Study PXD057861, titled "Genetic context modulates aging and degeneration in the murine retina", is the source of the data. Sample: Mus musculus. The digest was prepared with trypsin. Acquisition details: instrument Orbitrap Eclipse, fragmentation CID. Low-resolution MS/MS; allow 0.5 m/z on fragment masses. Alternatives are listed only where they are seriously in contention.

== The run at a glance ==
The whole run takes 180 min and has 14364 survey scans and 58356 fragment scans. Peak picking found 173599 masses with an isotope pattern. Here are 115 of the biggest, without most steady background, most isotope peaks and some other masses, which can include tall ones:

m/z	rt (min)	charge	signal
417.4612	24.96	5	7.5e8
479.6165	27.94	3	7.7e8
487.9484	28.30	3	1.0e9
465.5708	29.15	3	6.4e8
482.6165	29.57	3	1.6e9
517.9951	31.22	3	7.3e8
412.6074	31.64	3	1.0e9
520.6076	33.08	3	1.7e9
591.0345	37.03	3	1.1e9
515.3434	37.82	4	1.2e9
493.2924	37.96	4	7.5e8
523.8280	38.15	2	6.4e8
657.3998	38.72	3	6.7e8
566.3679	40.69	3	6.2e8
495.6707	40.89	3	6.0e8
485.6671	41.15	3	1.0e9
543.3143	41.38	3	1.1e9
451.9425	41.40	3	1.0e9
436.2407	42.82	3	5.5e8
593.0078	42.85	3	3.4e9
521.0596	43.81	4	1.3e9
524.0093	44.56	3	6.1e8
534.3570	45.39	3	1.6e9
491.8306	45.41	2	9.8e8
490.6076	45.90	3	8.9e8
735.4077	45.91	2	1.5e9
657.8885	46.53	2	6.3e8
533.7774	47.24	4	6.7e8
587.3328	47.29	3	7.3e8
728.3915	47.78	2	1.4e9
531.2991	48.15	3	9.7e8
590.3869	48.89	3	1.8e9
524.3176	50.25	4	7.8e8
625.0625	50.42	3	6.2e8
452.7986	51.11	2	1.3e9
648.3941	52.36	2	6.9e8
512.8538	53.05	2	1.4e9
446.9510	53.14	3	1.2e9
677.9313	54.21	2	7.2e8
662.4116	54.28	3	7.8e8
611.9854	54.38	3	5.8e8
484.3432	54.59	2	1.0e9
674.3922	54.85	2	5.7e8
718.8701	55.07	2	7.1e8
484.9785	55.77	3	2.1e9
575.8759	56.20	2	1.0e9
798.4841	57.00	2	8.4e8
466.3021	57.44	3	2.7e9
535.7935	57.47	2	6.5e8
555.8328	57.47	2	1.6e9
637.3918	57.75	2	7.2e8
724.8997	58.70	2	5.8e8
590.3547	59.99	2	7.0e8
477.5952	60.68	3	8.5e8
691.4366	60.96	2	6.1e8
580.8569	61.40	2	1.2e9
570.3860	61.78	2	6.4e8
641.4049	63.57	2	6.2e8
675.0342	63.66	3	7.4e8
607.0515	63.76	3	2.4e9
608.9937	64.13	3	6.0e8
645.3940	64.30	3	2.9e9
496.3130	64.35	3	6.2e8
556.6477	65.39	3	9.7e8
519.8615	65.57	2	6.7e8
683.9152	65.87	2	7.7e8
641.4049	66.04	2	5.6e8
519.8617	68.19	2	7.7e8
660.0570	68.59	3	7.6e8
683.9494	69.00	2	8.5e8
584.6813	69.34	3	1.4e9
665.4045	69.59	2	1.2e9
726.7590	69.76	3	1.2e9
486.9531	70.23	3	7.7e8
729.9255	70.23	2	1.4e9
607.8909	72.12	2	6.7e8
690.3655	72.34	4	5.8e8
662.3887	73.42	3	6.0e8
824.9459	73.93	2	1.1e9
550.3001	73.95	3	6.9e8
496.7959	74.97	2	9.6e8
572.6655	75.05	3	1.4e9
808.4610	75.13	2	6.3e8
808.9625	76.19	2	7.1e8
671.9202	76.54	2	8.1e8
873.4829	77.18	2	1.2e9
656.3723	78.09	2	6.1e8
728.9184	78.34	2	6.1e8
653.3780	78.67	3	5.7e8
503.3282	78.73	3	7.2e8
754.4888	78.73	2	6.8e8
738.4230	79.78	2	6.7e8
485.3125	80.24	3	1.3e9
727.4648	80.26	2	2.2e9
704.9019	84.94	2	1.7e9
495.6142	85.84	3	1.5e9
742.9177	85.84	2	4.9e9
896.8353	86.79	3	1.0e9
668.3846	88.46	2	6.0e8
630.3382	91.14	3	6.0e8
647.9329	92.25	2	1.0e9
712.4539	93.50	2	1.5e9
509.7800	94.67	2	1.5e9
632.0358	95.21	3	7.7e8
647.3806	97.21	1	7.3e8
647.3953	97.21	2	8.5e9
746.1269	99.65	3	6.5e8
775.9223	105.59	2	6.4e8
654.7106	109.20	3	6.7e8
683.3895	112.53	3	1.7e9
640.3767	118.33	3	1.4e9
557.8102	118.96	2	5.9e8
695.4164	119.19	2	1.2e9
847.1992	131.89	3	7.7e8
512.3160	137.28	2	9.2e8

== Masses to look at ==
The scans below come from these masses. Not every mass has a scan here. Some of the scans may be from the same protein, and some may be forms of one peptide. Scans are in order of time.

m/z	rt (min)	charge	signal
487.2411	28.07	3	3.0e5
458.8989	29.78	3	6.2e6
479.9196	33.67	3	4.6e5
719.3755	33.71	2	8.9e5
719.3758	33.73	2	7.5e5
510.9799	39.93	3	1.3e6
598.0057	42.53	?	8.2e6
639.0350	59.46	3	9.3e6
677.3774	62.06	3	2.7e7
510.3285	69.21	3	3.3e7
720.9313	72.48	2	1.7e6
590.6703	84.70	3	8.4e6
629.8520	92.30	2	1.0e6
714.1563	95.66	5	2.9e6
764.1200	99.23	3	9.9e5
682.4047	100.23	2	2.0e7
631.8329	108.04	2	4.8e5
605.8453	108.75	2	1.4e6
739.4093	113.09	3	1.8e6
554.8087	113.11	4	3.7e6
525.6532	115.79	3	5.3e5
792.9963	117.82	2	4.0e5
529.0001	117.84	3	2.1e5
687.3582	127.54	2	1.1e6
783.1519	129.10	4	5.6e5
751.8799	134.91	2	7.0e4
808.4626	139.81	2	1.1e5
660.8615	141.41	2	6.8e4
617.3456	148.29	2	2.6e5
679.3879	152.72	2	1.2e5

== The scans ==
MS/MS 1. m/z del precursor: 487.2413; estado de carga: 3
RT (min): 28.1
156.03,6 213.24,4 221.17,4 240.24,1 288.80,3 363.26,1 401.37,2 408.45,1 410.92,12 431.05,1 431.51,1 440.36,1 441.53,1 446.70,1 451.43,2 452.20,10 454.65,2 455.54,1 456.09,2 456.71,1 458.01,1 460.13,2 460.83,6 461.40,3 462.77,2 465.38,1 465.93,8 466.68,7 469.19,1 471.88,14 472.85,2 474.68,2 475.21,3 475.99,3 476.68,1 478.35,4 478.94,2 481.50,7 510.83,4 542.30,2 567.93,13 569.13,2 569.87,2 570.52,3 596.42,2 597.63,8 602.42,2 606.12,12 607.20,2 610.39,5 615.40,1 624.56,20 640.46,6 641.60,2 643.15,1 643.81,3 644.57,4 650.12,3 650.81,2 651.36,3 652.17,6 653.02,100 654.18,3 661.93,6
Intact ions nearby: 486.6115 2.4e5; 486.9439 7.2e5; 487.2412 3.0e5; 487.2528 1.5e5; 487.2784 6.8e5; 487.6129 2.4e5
Peptide matches: {"[TMTpro]-RDEDAENLGH": 0.99}
Peaks accounted for: 156.03 (y1+) | 213.24 (y2+) | 410.92 (b4++) | 461.40 (b1+) | 510.83 (b6++) | 567.93 (b7++) | 624.56 (b8++) | 640.46 (y6+) | 641.60 (y6+ isotope) | 653.02 (b9++)

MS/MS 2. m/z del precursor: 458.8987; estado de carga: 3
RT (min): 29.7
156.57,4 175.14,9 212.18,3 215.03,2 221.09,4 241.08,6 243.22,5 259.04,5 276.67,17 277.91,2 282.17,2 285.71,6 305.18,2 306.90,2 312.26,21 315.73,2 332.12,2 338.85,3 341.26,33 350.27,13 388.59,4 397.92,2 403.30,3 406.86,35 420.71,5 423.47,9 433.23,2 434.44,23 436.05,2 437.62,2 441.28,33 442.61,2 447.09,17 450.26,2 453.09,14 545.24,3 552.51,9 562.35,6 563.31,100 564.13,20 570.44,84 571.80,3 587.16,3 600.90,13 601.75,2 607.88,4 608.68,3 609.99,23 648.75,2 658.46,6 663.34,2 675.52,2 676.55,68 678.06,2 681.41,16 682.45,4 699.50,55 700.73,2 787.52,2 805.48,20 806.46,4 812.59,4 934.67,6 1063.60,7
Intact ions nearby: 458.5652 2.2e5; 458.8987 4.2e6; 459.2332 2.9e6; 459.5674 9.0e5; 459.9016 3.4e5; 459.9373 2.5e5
Peptide matches: {"[TMTpro]-EELEEEHR": 0.99}
Peaks accounted for: 175.14 (y1+) | 276.67 (y4-H2O++) | 285.71 (y4++) | 312.26 (y2+) | 341.26 (y5-H2O++) | 350.27 (y5++) | 403.30 (b4++) | 406.86 (y6++) | 434.44 (b1+) | 441.28 (y3+) | 453.09 (parent-H2O+++) | 563.31 (b2+) | 564.13 (b2+ isotope) | 570.44 (y4+) | 600.90 (b7++) | 658.46 (b3-H2O+) | 676.55 (b3+) | 681.41 (y5-H2O+) | 682.45 (y5-H2O+ isotope) | 699.50 (y5+) | 805.48 (b4+) | 806.46 (b4+ isotope) | 812.59 (y6+) | 934.67 (b5+) | 1063.60 (b6+)

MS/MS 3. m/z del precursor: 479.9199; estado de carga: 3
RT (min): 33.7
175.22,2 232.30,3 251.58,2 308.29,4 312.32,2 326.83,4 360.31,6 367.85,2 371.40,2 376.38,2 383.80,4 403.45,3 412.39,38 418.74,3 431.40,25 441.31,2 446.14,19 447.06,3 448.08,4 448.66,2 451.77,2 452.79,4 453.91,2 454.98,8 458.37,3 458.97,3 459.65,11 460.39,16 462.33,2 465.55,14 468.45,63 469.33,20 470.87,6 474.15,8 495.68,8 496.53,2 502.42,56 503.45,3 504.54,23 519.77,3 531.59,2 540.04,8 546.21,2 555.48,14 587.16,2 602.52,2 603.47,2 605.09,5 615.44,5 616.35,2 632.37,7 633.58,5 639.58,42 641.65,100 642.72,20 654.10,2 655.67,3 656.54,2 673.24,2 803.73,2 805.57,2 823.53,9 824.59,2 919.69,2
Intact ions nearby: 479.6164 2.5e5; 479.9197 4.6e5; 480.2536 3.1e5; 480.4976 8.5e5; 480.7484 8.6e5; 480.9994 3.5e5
Peptide matches: {"[TMTpro]-AEM[Oxidation]NGLAAQGR": 0.99}
Peaks accounted for: 175.22 (y1+) | 232.30 (y2+) | 308.29 (y6++) | 360.31 (y3+) | 376.38 (b1+) | 403.45 (b5-H2O++) | 412.39 (b5++) | 431.40 (y4+) | 474.15 (parent-H2O+++) | 502.42 (y5+) | 503.45 (y5+ isotope) | 504.54 (b7++) | 540.04 (b8++) | 615.44 (y6+) | 616.35 (y6+ isotope) | 632.37 (b10++) | 805.57 (b5-H2O+) | 823.53 (b5+) | 824.59 (b5+ isotope)

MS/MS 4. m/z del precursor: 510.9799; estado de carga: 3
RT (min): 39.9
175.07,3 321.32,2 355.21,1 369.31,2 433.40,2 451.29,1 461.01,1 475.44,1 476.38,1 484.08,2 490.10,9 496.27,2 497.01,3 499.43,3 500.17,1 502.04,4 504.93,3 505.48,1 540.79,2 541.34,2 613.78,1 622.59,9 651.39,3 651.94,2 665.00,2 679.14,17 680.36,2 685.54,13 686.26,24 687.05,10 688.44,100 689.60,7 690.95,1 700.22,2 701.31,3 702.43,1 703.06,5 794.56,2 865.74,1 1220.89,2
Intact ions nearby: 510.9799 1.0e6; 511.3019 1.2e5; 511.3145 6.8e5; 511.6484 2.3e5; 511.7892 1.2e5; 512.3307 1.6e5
Peptide matches: {"[TMTpro]-K[TMTpro]QTNYLR": 0.90}
Peaks accounted for: 175.07 (y1+) | 369.31 (b1++) | 622.59 (b5++) | 679.14 (b6++)

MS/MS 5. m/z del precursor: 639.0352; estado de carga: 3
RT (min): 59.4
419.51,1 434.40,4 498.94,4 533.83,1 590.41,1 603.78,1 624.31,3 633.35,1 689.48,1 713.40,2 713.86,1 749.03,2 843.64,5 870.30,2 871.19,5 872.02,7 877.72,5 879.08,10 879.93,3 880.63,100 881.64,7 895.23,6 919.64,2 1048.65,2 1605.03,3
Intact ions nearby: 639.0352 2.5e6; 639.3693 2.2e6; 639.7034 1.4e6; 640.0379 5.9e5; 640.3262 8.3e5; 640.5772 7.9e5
Peptide matches: {"[TMTpro]-NAGAATEEFIK[TMTpro]R": 0.90}
Peaks accounted for: 434.40 (y4++) | 498.94 (y5++) | 689.48 (b5+) | 713.40 (y10++) | 871.19 (b11++) | 919.64 (b7+) | 1048.65 (b8+)

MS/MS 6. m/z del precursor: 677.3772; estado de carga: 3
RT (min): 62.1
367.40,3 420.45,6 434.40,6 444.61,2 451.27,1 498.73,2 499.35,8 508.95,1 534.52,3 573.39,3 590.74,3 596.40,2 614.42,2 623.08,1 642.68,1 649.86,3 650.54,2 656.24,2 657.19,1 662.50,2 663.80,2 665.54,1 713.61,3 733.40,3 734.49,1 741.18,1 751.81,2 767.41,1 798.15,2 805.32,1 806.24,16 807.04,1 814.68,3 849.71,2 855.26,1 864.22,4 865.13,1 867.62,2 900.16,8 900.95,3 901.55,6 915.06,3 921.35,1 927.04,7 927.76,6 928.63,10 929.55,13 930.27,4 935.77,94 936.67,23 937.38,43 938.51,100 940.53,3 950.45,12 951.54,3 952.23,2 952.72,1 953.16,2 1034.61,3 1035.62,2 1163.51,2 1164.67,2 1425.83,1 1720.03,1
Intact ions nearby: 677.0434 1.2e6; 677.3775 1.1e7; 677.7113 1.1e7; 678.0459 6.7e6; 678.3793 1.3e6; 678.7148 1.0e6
Compared with scan 5, this peptide measures about 115.03 Da heavier. Recurring here: scan 5's y4++ and y10++. Moved by the same mass, divided by the ion's charge: that scan's b7+ to 1034.61 (b8+ here), b11++ to 928.63 (b12++ here).
Peptide matches: {"[TMTpro]-DNAGAATEEFIK[TMTpro]R": 0.90}
Peaks accounted for: 367.40 (b5++) | 420.45 (b1+) | 434.40 (y4++) | 534.52 (b2+) | 573.39 (b9-H2O++) | 649.86 (y8++) | 713.61 (y10++) | 733.40 (b5+) | 734.49 (b5+ isotope) | 806.24 (y12++) | 849.71 (y4-H2O+) | 928.63 (b12++) | 1034.61 (b8+) | 1035.62 (b8+ isotope)

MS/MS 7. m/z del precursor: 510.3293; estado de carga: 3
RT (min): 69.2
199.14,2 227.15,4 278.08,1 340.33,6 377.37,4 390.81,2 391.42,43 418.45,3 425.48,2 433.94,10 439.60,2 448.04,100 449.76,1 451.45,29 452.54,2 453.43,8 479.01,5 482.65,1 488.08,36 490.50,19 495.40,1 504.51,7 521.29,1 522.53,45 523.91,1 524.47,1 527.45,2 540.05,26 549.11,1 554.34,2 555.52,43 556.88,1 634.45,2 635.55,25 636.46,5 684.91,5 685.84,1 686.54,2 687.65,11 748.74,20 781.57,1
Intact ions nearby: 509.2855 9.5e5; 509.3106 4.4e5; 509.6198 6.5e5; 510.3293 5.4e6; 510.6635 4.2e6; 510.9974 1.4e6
Peptide matches: {"[TMTpro]-IHPELLAK[TMTpro]": 0.99}
Peaks accounted for: 391.42 (b4++) | 418.45 (b1+) | 448.04 (b5++) | 451.45 (y1+) | 452.54 (y1+ isotope) | 479.01 (y6-H2O++) | 488.08 (y6++) | 522.53 (y2+) | 527.45 (a2+) | 540.05 (b7++) | 555.52 (b2+) | 634.45 (b3-H2O+) | 635.55 (y3+) | 636.46 (y3+ isotope) | 748.74 (y4+) | 781.57 (b4+)

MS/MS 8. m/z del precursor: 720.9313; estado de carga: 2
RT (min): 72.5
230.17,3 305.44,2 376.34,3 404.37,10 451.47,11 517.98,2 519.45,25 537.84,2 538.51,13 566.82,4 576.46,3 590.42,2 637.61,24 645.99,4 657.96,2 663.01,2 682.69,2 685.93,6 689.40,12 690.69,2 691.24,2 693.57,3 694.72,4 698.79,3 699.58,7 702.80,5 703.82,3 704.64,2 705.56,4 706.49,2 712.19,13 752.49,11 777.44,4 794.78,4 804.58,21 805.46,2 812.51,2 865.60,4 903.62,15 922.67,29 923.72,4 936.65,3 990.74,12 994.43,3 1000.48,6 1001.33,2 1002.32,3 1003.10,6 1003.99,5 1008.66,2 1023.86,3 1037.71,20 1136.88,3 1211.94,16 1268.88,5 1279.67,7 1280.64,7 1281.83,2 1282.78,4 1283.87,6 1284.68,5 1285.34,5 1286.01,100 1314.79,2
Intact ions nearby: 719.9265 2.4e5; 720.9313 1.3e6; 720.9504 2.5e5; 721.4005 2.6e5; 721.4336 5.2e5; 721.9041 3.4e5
Peptide matches: {"[TMTpro]-VDGLDVSK[TMTpro]": 0.99}
Peaks accounted for: 376.34 (a1+) | 404.37 (b1+) | 451.47 (y1+) | 519.45 (b2+) | 538.51 (y2+) | 576.46 (b3+) | 637.61 (y3+) | 689.40 (b4+) | 712.19 (parent-H2O++) | 752.49 (y4+) | 804.58 (b5+) | 805.46 (b5+ isotope) | 865.60 (y5+) | 903.62 (b6+) | 922.67 (y6+) | 923.72 (y6+ isotope) | 990.74 (b7+) | 1037.71 (y7+)

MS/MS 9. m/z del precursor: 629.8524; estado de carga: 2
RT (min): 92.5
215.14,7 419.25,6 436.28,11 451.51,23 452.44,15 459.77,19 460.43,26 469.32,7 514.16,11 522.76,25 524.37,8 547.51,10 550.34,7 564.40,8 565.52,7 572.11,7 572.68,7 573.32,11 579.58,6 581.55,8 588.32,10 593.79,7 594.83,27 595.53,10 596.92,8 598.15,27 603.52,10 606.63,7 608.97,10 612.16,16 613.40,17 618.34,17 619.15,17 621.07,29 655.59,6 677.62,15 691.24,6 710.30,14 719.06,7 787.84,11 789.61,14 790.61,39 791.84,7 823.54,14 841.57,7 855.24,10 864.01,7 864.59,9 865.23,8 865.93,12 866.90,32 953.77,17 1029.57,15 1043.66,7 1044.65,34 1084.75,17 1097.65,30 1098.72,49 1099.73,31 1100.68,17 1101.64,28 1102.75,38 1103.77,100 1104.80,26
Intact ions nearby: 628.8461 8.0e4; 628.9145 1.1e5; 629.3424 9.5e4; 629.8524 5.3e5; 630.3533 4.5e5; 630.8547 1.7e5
Peptide matches: {"[TMTpro]-MLGALYMR": 0.90}
Peaks accounted for: 436.28 (b1+) | 469.32 (y3+) | 606.63 (b3+) | 621.07 (parent-H2O++) | 677.62 (b4+) | 710.30 (y6+) | 790.61 (b5+) | 823.54 (y7+) | 953.77 (b6+) | 1084.75 (b7+)

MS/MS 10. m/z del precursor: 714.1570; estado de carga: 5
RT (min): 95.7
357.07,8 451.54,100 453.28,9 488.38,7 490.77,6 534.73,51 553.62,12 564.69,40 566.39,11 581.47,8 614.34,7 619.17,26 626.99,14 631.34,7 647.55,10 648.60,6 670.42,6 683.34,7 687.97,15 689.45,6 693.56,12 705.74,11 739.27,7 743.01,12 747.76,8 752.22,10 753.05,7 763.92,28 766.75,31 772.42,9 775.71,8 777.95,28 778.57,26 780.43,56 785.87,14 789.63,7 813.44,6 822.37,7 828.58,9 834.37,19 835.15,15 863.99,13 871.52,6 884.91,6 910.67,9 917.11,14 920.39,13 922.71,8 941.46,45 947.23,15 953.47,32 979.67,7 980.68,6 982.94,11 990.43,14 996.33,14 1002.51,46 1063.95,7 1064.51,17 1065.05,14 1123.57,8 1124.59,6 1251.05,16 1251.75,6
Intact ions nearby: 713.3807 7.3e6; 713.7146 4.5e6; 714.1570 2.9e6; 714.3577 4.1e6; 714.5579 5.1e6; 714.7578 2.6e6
Peptide matches: {"[TMTpro]-TQLGDC[Carbamidomethyl]SGIGDPTHYGYSTGQPC[Carbamidomethyl]VFIK[TMTpro]": 0.98}
Peaks accounted for: 451.54 (y1+) | 534.73 (b2+ or y6++) | 564.69 (y2+) | 626.99 (y8++) | 647.55 (b3+) | 917.11 (y22+++) | 979.67 (b6+) | 982.94 (b16++) | 1123.57 (b8+) | 1124.59 (b8+ isotope) | 1251.05 (b21++)

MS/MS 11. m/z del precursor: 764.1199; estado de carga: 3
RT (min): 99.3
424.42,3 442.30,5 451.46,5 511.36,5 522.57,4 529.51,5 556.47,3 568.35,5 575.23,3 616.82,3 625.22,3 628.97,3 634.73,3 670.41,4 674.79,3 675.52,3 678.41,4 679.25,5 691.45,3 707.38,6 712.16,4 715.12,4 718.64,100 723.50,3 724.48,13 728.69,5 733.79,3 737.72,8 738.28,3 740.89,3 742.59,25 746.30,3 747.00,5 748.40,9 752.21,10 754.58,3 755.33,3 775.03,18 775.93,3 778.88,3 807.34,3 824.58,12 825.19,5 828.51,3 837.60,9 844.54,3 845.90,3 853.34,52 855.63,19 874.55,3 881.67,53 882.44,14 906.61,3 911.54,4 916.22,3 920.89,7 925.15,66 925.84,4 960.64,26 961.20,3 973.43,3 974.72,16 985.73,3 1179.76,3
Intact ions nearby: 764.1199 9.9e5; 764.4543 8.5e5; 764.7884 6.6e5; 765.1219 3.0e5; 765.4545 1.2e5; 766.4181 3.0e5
Compared with scan 7, this peptide measures about 761.37 Da heavier. Recurring here: that scan's y1+ and y2+. Shifted by that mass: scan 7's b1+ to 1179.76 (b13+ here).
Peptide matches: {"GVTIASGGVLPNIHPELLAK[TMTpro]": 0.99}
Peaks accounted for: 442.30 (b5+) | 451.46 (y1+) | 522.57 (y2+) | 529.51 (b6+) | 718.64 (y10++) | 724.48 (b9-H2O+) | 742.59 (b9+) | 775.03 (y11++) | 824.58 (y12++) | 837.60 (b10-H2O+) | 853.34 (y13++) | 855.63 (b10+) | 881.67 (y14++) | 925.15 (y15++) | 960.64 (y16++) | 974.72 (y6+) | 1179.76 (b13+)

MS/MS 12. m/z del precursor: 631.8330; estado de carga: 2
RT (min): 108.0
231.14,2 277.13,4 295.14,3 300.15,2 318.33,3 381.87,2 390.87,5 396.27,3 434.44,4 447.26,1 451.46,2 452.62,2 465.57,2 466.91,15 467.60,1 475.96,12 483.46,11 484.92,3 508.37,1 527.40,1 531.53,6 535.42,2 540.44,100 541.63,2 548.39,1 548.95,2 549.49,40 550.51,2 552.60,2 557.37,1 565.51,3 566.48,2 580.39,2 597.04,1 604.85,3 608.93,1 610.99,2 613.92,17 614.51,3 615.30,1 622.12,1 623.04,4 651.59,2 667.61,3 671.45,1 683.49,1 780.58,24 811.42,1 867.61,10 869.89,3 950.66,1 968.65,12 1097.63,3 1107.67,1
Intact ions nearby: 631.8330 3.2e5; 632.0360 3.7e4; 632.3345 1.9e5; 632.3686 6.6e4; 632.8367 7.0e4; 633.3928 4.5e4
Peptide matches: {"[TMTpro]-FQSISTEF": 0.99}
Peaks accounted for: 277.13 (y2-H2O+) | 295.14 (y2+) | 396.27 (y3+) | 483.46 (y4+) | 623.04 (parent-H2O++) | 667.61 (b3+) | 780.58 (b4+) | 867.61 (b5+) | 968.65 (b6+) | 1097.63 (b7+)

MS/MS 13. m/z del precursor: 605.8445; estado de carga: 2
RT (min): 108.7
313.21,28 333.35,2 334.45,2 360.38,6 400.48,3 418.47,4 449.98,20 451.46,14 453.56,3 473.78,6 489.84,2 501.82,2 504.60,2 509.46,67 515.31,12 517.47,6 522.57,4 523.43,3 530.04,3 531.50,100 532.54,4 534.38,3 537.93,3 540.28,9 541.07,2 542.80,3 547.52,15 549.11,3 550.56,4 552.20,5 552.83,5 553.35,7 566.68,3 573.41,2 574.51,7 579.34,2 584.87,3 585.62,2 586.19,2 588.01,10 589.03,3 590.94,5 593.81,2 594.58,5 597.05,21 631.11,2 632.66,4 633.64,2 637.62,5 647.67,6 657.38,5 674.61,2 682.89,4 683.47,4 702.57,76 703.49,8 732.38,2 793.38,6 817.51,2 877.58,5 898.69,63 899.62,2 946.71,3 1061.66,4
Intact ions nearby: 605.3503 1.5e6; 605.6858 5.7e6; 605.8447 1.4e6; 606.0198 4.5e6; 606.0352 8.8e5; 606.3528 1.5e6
Peptide matches: {"[TMTpro]-IGVGAPVYM": 0.98}
Peaks accounted for: 313.21 (y2+) | 418.47 (b1+) | 509.46 (y4+) | 574.51 (b3+) | 597.05 (parent-H2O++) | 702.57 (b5+) | 703.49 (b5+ isotope) | 898.69 (b7+) | 899.62 (b7+ isotope) | 1061.66 (b8+)

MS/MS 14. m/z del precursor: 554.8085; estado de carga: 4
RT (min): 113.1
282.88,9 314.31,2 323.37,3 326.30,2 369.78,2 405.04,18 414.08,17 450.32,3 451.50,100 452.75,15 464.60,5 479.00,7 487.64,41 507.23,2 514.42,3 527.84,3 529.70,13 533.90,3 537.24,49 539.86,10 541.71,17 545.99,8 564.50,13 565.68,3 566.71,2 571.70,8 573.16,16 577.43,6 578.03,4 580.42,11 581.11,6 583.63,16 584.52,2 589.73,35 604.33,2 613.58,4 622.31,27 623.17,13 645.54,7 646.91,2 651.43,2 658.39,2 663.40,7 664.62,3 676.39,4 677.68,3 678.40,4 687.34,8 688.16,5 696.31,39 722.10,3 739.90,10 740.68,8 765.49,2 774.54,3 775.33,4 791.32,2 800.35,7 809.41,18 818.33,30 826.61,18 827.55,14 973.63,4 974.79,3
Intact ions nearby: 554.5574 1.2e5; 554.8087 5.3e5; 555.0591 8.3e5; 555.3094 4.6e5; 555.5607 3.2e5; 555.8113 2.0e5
Peptide matches: {"[TMTpro]-AISSYFVSTMSSSIK[TMTpro]": 0.99}
Peaks accounted for: 282.88 (y2++) | 451.50 (y1+) | 487.64 (b6++) | 529.70 (y7++) | 537.24 (b7++) | 564.50 (y2+) | 565.68 (y2+ isotope) | 573.16 (y8++) | 580.42 (b8++) | 622.31 (y9++ or b9-H2O++) | 645.54 (b4-H2O+) | 651.43 (y3+) | 663.40 (b4+) | 696.31 (y10++ or b10++) | 739.90 (b11++) | 826.61 (b5+) | 973.63 (b6+) | 974.79 (b6+ isotope)

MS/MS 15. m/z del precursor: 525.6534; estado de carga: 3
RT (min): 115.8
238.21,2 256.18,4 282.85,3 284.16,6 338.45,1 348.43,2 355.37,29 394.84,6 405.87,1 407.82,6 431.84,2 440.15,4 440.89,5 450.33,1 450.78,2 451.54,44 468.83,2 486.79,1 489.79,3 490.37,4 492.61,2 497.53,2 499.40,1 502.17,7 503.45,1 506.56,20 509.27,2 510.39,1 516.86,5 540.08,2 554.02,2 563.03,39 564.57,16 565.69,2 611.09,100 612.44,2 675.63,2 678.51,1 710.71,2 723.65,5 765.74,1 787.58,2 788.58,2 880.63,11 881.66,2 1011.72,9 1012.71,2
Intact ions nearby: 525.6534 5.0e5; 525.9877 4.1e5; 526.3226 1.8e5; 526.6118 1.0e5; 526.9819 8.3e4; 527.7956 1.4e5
Peptide matches: {"[TMTpro]-LFLSDMIK[TMTpro]": 0.99}
Peaks accounted for: 282.85 (y2++) | 451.54 (y1+) | 563.03 (b7++) | 564.57 (y2+) | 565.69 (y2+ isotope) | 880.63 (b5+) | 881.66 (b5+ isotope) | 1011.72 (b6+) | 1012.71 (b6+ isotope)

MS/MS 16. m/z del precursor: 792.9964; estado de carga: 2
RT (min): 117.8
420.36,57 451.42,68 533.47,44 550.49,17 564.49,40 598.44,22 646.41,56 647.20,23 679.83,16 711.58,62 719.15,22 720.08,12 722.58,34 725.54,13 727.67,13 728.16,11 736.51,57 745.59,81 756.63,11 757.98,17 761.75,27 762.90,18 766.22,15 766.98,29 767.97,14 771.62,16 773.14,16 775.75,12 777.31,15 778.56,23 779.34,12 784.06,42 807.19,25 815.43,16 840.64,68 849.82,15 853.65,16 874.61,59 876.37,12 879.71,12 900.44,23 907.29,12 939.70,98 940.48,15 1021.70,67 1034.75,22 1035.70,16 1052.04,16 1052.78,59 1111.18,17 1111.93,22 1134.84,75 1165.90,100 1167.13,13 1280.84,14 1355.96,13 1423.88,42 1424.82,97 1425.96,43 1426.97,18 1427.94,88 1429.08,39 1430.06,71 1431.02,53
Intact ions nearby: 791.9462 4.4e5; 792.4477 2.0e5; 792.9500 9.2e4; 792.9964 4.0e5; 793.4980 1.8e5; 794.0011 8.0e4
Peptide matches: {"[TMTpro]-DIIVEFIK[TMTpro]": 0.99}
Peaks accounted for: 420.36 (b1+) | 451.42 (y1+) | 533.47 (b2+) | 564.49 (y2+) | 646.41 (b3+) | 711.58 (y3+) | 727.67 (b4-H2O+) | 745.59 (b4+) | 784.06 (parent-H2O++) | 840.64 (y4+) | 874.61 (b5+) | 939.70 (y5+) | 1021.70 (b6+) | 1034.75 (y6-H2O+) | 1052.78 (y6+) | 1134.84 (b7+) | 1165.90 (y7+)

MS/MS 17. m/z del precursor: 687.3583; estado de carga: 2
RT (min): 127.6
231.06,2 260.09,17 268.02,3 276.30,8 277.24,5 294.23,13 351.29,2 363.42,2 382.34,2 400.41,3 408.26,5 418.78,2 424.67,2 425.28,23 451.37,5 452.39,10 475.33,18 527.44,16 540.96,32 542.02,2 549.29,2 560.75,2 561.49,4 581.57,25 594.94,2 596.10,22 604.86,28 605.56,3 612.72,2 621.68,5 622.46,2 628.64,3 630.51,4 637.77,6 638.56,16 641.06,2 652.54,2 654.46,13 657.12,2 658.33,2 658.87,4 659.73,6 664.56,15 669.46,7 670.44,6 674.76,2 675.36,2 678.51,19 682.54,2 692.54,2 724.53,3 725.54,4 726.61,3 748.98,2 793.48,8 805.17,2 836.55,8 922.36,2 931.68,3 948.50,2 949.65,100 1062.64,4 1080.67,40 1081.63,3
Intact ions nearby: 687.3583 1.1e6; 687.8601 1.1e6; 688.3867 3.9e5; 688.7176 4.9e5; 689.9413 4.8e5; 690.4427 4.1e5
Peptide matches: {"[TMTpro]-FETPGIMQF": 0.99}
Peaks accounted for: 276.30 (y2-H2O+) | 294.23 (y2+) | 408.26 (y3-NH3+) | 425.28 (y3+) | 452.39 (b1+) | 581.57 (b2+) | 654.46 (a3+) | 664.56 (b3-H2O+) | 675.36 (y6-NH3+) | 678.51 (parent-H2O++) | 692.54 (y6+) | 793.48 (y7+) | 836.55 (b5+) | 931.68 (b6-H2O+) | 949.65 (b6+) | 1062.64 (b7-H2O+) | 1080.67 (b7+) | 1081.63 (b7+ isotope)

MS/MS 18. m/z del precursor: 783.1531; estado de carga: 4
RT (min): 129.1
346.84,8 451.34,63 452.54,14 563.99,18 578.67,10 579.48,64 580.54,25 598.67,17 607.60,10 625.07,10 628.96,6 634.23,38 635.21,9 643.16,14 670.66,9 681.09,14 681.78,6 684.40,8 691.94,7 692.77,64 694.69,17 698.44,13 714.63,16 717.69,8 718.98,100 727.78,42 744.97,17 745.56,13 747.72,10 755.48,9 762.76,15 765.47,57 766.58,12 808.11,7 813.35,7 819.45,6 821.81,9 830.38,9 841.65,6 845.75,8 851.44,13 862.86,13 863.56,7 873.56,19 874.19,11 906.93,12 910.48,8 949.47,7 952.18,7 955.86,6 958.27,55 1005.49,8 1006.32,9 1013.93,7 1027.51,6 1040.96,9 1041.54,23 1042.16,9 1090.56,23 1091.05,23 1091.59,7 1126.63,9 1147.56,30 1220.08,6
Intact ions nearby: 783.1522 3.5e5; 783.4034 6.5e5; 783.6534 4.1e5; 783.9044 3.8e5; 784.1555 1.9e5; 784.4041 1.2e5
Peptide matches: {"[Acetyl]-SEPGGGEDGSAGLEVSAVQNVADVAVLQK[TMTpro]": 0.90}
Peaks accounted for: 346.84 (y3++) | 451.34 (y1+) | 579.48 (y2+) | 580.54 (y2+ isotope) | 634.23 (b14-H2O++) | 681.09 (y10++) | 692.77 (y3+ or b15++) | 727.78 (b16-H2O++) | 821.81 (b18++) | 830.38 (y13++) | 845.75 (y5-NH3+) | 862.86 (y5+) | 873.56 (y14++) | 1027.51 (b22++) | 1147.56 (y8+)

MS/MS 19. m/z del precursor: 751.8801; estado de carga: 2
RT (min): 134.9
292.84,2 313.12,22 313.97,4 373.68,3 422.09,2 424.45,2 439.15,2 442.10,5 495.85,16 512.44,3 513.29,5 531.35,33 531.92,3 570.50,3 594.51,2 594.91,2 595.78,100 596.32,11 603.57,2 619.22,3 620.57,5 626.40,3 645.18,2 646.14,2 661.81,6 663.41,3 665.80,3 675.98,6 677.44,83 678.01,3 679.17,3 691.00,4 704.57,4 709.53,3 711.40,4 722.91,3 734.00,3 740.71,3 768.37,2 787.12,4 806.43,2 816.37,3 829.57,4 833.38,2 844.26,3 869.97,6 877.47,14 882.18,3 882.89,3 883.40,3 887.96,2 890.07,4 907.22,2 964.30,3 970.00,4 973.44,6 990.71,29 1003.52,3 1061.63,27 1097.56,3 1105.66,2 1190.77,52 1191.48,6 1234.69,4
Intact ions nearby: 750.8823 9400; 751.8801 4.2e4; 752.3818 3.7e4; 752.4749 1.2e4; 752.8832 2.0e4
Peptide matches: {"[TMTpro]-TVDWALAEYM": 0.99}
Peaks accounted for: 313.12 (y2+) | 442.10 (y3+) | 513.29 (y4+) | 620.57 (b3+) | 626.40 (y5+) | 806.43 (b4+) | 877.47 (b5+) | 990.71 (b6+) | 1061.63 (b7+) | 1097.56 (y9+) | 1190.77 (b8+)

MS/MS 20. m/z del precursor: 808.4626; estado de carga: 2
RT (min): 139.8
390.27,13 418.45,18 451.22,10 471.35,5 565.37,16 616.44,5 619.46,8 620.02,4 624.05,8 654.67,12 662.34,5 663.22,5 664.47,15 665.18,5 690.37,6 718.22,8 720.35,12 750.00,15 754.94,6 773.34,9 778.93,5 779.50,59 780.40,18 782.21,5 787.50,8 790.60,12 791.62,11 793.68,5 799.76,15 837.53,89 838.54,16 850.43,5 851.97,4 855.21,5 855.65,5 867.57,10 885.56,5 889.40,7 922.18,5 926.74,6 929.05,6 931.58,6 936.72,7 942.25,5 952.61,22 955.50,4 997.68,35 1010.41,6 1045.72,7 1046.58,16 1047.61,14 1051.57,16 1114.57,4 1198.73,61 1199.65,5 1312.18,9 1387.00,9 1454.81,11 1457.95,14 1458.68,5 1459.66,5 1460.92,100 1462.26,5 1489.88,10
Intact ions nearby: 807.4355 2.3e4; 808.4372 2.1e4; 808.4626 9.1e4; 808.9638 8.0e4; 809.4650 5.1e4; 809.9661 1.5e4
Peptide matches: {"[TMTpro]-IFVDFAPFLSR": 0.99}
Peaks accounted for: 390.27 (a1+) | 418.45 (b1+) | 565.37 (b2+) | 619.46 (y5+) | 664.47 (b3+) | 690.37 (y6+) | 779.50 (b4+) | 780.40 (b4+ isotope) | 799.76 (parent-H2O++) | 837.53 (y7+) | 838.54 (y7+ isotope) | 926.74 (b5+) | 952.61 (y8+) | 997.68 (b6+) | 1051.57 (y9+) | 1198.73 (y10+) | 1199.65 (y10+ isotope)

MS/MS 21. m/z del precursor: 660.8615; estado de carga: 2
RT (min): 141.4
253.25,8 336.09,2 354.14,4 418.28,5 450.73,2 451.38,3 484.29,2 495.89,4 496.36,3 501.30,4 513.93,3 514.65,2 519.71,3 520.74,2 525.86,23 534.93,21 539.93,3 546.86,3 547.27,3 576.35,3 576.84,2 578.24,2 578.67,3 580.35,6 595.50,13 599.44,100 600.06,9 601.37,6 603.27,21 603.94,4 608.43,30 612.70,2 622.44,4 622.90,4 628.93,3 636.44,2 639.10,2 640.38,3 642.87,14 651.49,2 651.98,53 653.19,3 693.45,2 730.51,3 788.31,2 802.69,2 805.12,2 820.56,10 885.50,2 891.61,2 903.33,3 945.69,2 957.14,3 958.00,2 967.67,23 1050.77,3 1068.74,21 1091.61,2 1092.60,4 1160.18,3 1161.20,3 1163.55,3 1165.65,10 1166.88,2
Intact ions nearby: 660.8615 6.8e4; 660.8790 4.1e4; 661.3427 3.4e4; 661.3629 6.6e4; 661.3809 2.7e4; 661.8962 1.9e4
Peptide matches: {"[TMTpro]-LTGPFFTFS": 0.99}
Peaks accounted for: 253.25 (y2+) | 354.14 (y3+) | 418.28 (b1+) | 576.35 (b3+) | 651.98 (parent-H2O++) | 820.56 (b5+) | 885.50 (y8-H2O+) | 967.67 (b6+) | 1050.77 (b7-H2O+) | 1068.74 (b7+)

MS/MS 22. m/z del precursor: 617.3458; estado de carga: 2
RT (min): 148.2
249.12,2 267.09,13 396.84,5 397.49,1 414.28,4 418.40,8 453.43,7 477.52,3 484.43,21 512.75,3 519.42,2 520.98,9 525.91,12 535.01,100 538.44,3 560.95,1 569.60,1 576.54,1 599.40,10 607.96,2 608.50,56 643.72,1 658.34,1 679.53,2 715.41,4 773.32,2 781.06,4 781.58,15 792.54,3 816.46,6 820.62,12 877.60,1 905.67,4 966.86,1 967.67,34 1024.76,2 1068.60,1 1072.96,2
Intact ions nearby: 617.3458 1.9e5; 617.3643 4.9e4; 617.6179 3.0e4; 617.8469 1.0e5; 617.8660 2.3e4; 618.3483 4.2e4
Compared with scan 21, the neutral mass is about 87.03 Da lighter. The peaks in common include that scan's b1+, b5+ and b6+. Moved by the same mass: scan 21's y3+ to 267.09 (y2+ here).
Peptide matches: {"[TMTpro]-LTGPFFTF": 0.99}
Peaks accounted for: 249.12 (y2-H2O+) | 267.09 (y2+) | 414.28 (y3+) | 418.40 (b1+) | 519.42 (b2+) | 608.50 (parent-H2O++) | 715.41 (y6+) | 792.54 (a5+) | 816.46 (y7+) | 820.62 (b5+) | 967.67 (b6+)

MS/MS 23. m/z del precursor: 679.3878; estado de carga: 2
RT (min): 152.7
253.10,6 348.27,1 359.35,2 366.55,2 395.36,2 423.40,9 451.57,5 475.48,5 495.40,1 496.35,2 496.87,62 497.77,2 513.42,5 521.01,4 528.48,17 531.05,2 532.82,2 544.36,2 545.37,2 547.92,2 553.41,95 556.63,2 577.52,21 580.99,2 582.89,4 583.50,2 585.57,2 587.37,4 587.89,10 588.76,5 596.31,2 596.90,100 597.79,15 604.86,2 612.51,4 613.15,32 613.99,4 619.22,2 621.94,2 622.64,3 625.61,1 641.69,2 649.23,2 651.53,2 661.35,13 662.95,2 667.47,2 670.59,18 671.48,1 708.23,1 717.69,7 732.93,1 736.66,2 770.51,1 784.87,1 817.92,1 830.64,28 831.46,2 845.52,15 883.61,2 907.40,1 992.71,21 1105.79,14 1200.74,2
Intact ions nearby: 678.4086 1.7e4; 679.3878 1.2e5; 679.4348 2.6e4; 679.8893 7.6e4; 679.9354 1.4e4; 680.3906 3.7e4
Peptide matches: {"[TMTpro]-AVLEQFLSF": 0.90}
Peaks accounted for: 253.10 (y2+) | 475.48 (b2+) | 513.42 (y4+) | 670.59 (parent-H2O++) | 717.69 (b4+) | 845.52 (b5+) | 883.61 (y7+) | 992.71 (b6+) | 1105.79 (b7+)

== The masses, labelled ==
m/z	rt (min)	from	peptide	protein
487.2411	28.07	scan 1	[TMTpro]-RDEDAENLGH	Atp1b2
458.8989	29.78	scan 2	[TMTpro]-EELEEEHR	Mxra7
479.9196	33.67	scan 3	[TMTpro]-AEM[Oxidation]NGLAAQGR	Aldoc
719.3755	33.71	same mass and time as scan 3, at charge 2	[TMTpro]-AEM[Oxidation]NGLAAQGR	Aldoc
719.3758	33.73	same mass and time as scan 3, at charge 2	[TMTpro]-AEM[Oxidation]NGLAAQGR	Aldoc
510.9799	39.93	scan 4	[TMTpro]-K[TMTpro]QTNYLR	Dync1h1
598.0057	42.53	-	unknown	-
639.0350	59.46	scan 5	[TMTpro]-NAGAATEEFIK[TMTpro]R	Aldoc
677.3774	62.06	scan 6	[TMTpro]-DNAGAATEEFIK[TMTpro]R	Aldoc
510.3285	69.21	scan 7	[TMTpro]-IHPELLAK[TMTpro]	Macroh2a1 (or a close relative)
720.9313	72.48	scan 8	[TMTpro]-VDGLDVSK[TMTpro]	Dync1h1
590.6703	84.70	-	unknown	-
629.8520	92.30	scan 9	[TMTpro]-MLGALYMR	Prpf38a
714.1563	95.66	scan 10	[TMTpro]-TQLGDC[Carbamidomethyl]SGIGDPTHYGYSTGQPC[Carbamidomethyl]VFIK[TMTpro]	Atp1b2
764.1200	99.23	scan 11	GVTIASGGVLPNIHPELLAK[TMTpro]	Macroh2a1
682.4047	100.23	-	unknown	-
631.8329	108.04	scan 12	[TMTpro]-FQSISTEF	Dync1h1
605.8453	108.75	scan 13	[TMTpro]-IGVGAPVYM	Macroh2a1
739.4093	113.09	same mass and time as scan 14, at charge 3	[TMTpro]-AISSYFVSTMSSSIK[TMTpro]	Macroh2a1
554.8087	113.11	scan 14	[TMTpro]-AISSYFVSTMSSSIK[TMTpro]	Macroh2a1
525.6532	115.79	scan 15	[TMTpro]-LFLSDMIK[TMTpro]	Nbea
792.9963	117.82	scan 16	[TMTpro]-DIIVEFIK[TMTpro]	Prpf38a
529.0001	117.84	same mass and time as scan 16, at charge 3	[TMTpro]-DIIVEFIK[TMTpro]	Prpf38a
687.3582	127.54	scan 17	[TMTpro]-FETPGIMQF	Ogdh
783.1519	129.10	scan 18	[Acetyl]-SEPGGGEDGSAGLEVSAVQNVADVAVLQK[TMTpro]	Dync1h1
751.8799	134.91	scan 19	[TMTpro]-TVDWALAEYM	Ogdh
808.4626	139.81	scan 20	[TMTpro]-IFVDFAPFLSR	Nbea (or a close relative)
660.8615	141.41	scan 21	[TMTpro]-LTGPFFTFS	Dnajb2
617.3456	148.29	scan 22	[TMTpro]-LTGPFFTF	Dnajb2
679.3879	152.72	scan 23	[TMTpro]-AVLEQFLSF	Nbea

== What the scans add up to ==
- Scans 1 and 10: 2 peptides of Sodium/potassium-transporting ATPase subunit beta-2 (Atp1b2, P14231). These scans cover residues 155-181 and 204-213 of its 290 residues.
- Scans 3, 5 and 6: 3 peptides of Fructose-bisphosphate aldolase C (Aldoc, P05063). These scans cover residues 319-342 of its 363 residues.
- Scans 4, 8, 12 and 18: 4 peptides of Cytoplasmic dynein 1 heavy chain 1 (Dync1h1, Q9JHU4). These scans cover residues 2-30, 531-538, 1566-1573 and 4441-4447 of its 4644 residues.
- Scans 7, 11, 13 and 14: 4 peptides of Core histone macro-H2A.1 (Macroh2a1, Q9QZQ8). These scans cover residues 41-49, 97-116 and 330-344 of its 369 residues. 1 of the peptides could also come from a close relative.
- Scans 9 and 16: 2 peptides of Pre-mRNA-splicing factor 38A (Prpf38a, Q4FK66). These scans cover residues 85-92 and 101-108 of its 312 residues.
- Scans 15, 20 and 23: 3 peptides of Neurobeachin (Nbea, Q9EPN1). These scans cover residues 559-567, 857-864 and 1892-1902 of its 2936 residues. 1 of the peptides could also come from a close relative.
- Scans 17 and 19: 2 peptides of 2-oxoglutarate dehydrogenase complex component E1 (Ogdh, Q60597). These scans cover residues 238-246 and 650-659 of its 1023 residues.
- Scans 21 and 22: 2 peptides of DnaJ homolog subfamily B member 2 (Dnajb2, Q9QYI5). These scans cover residues 133-141 of its 324 residues.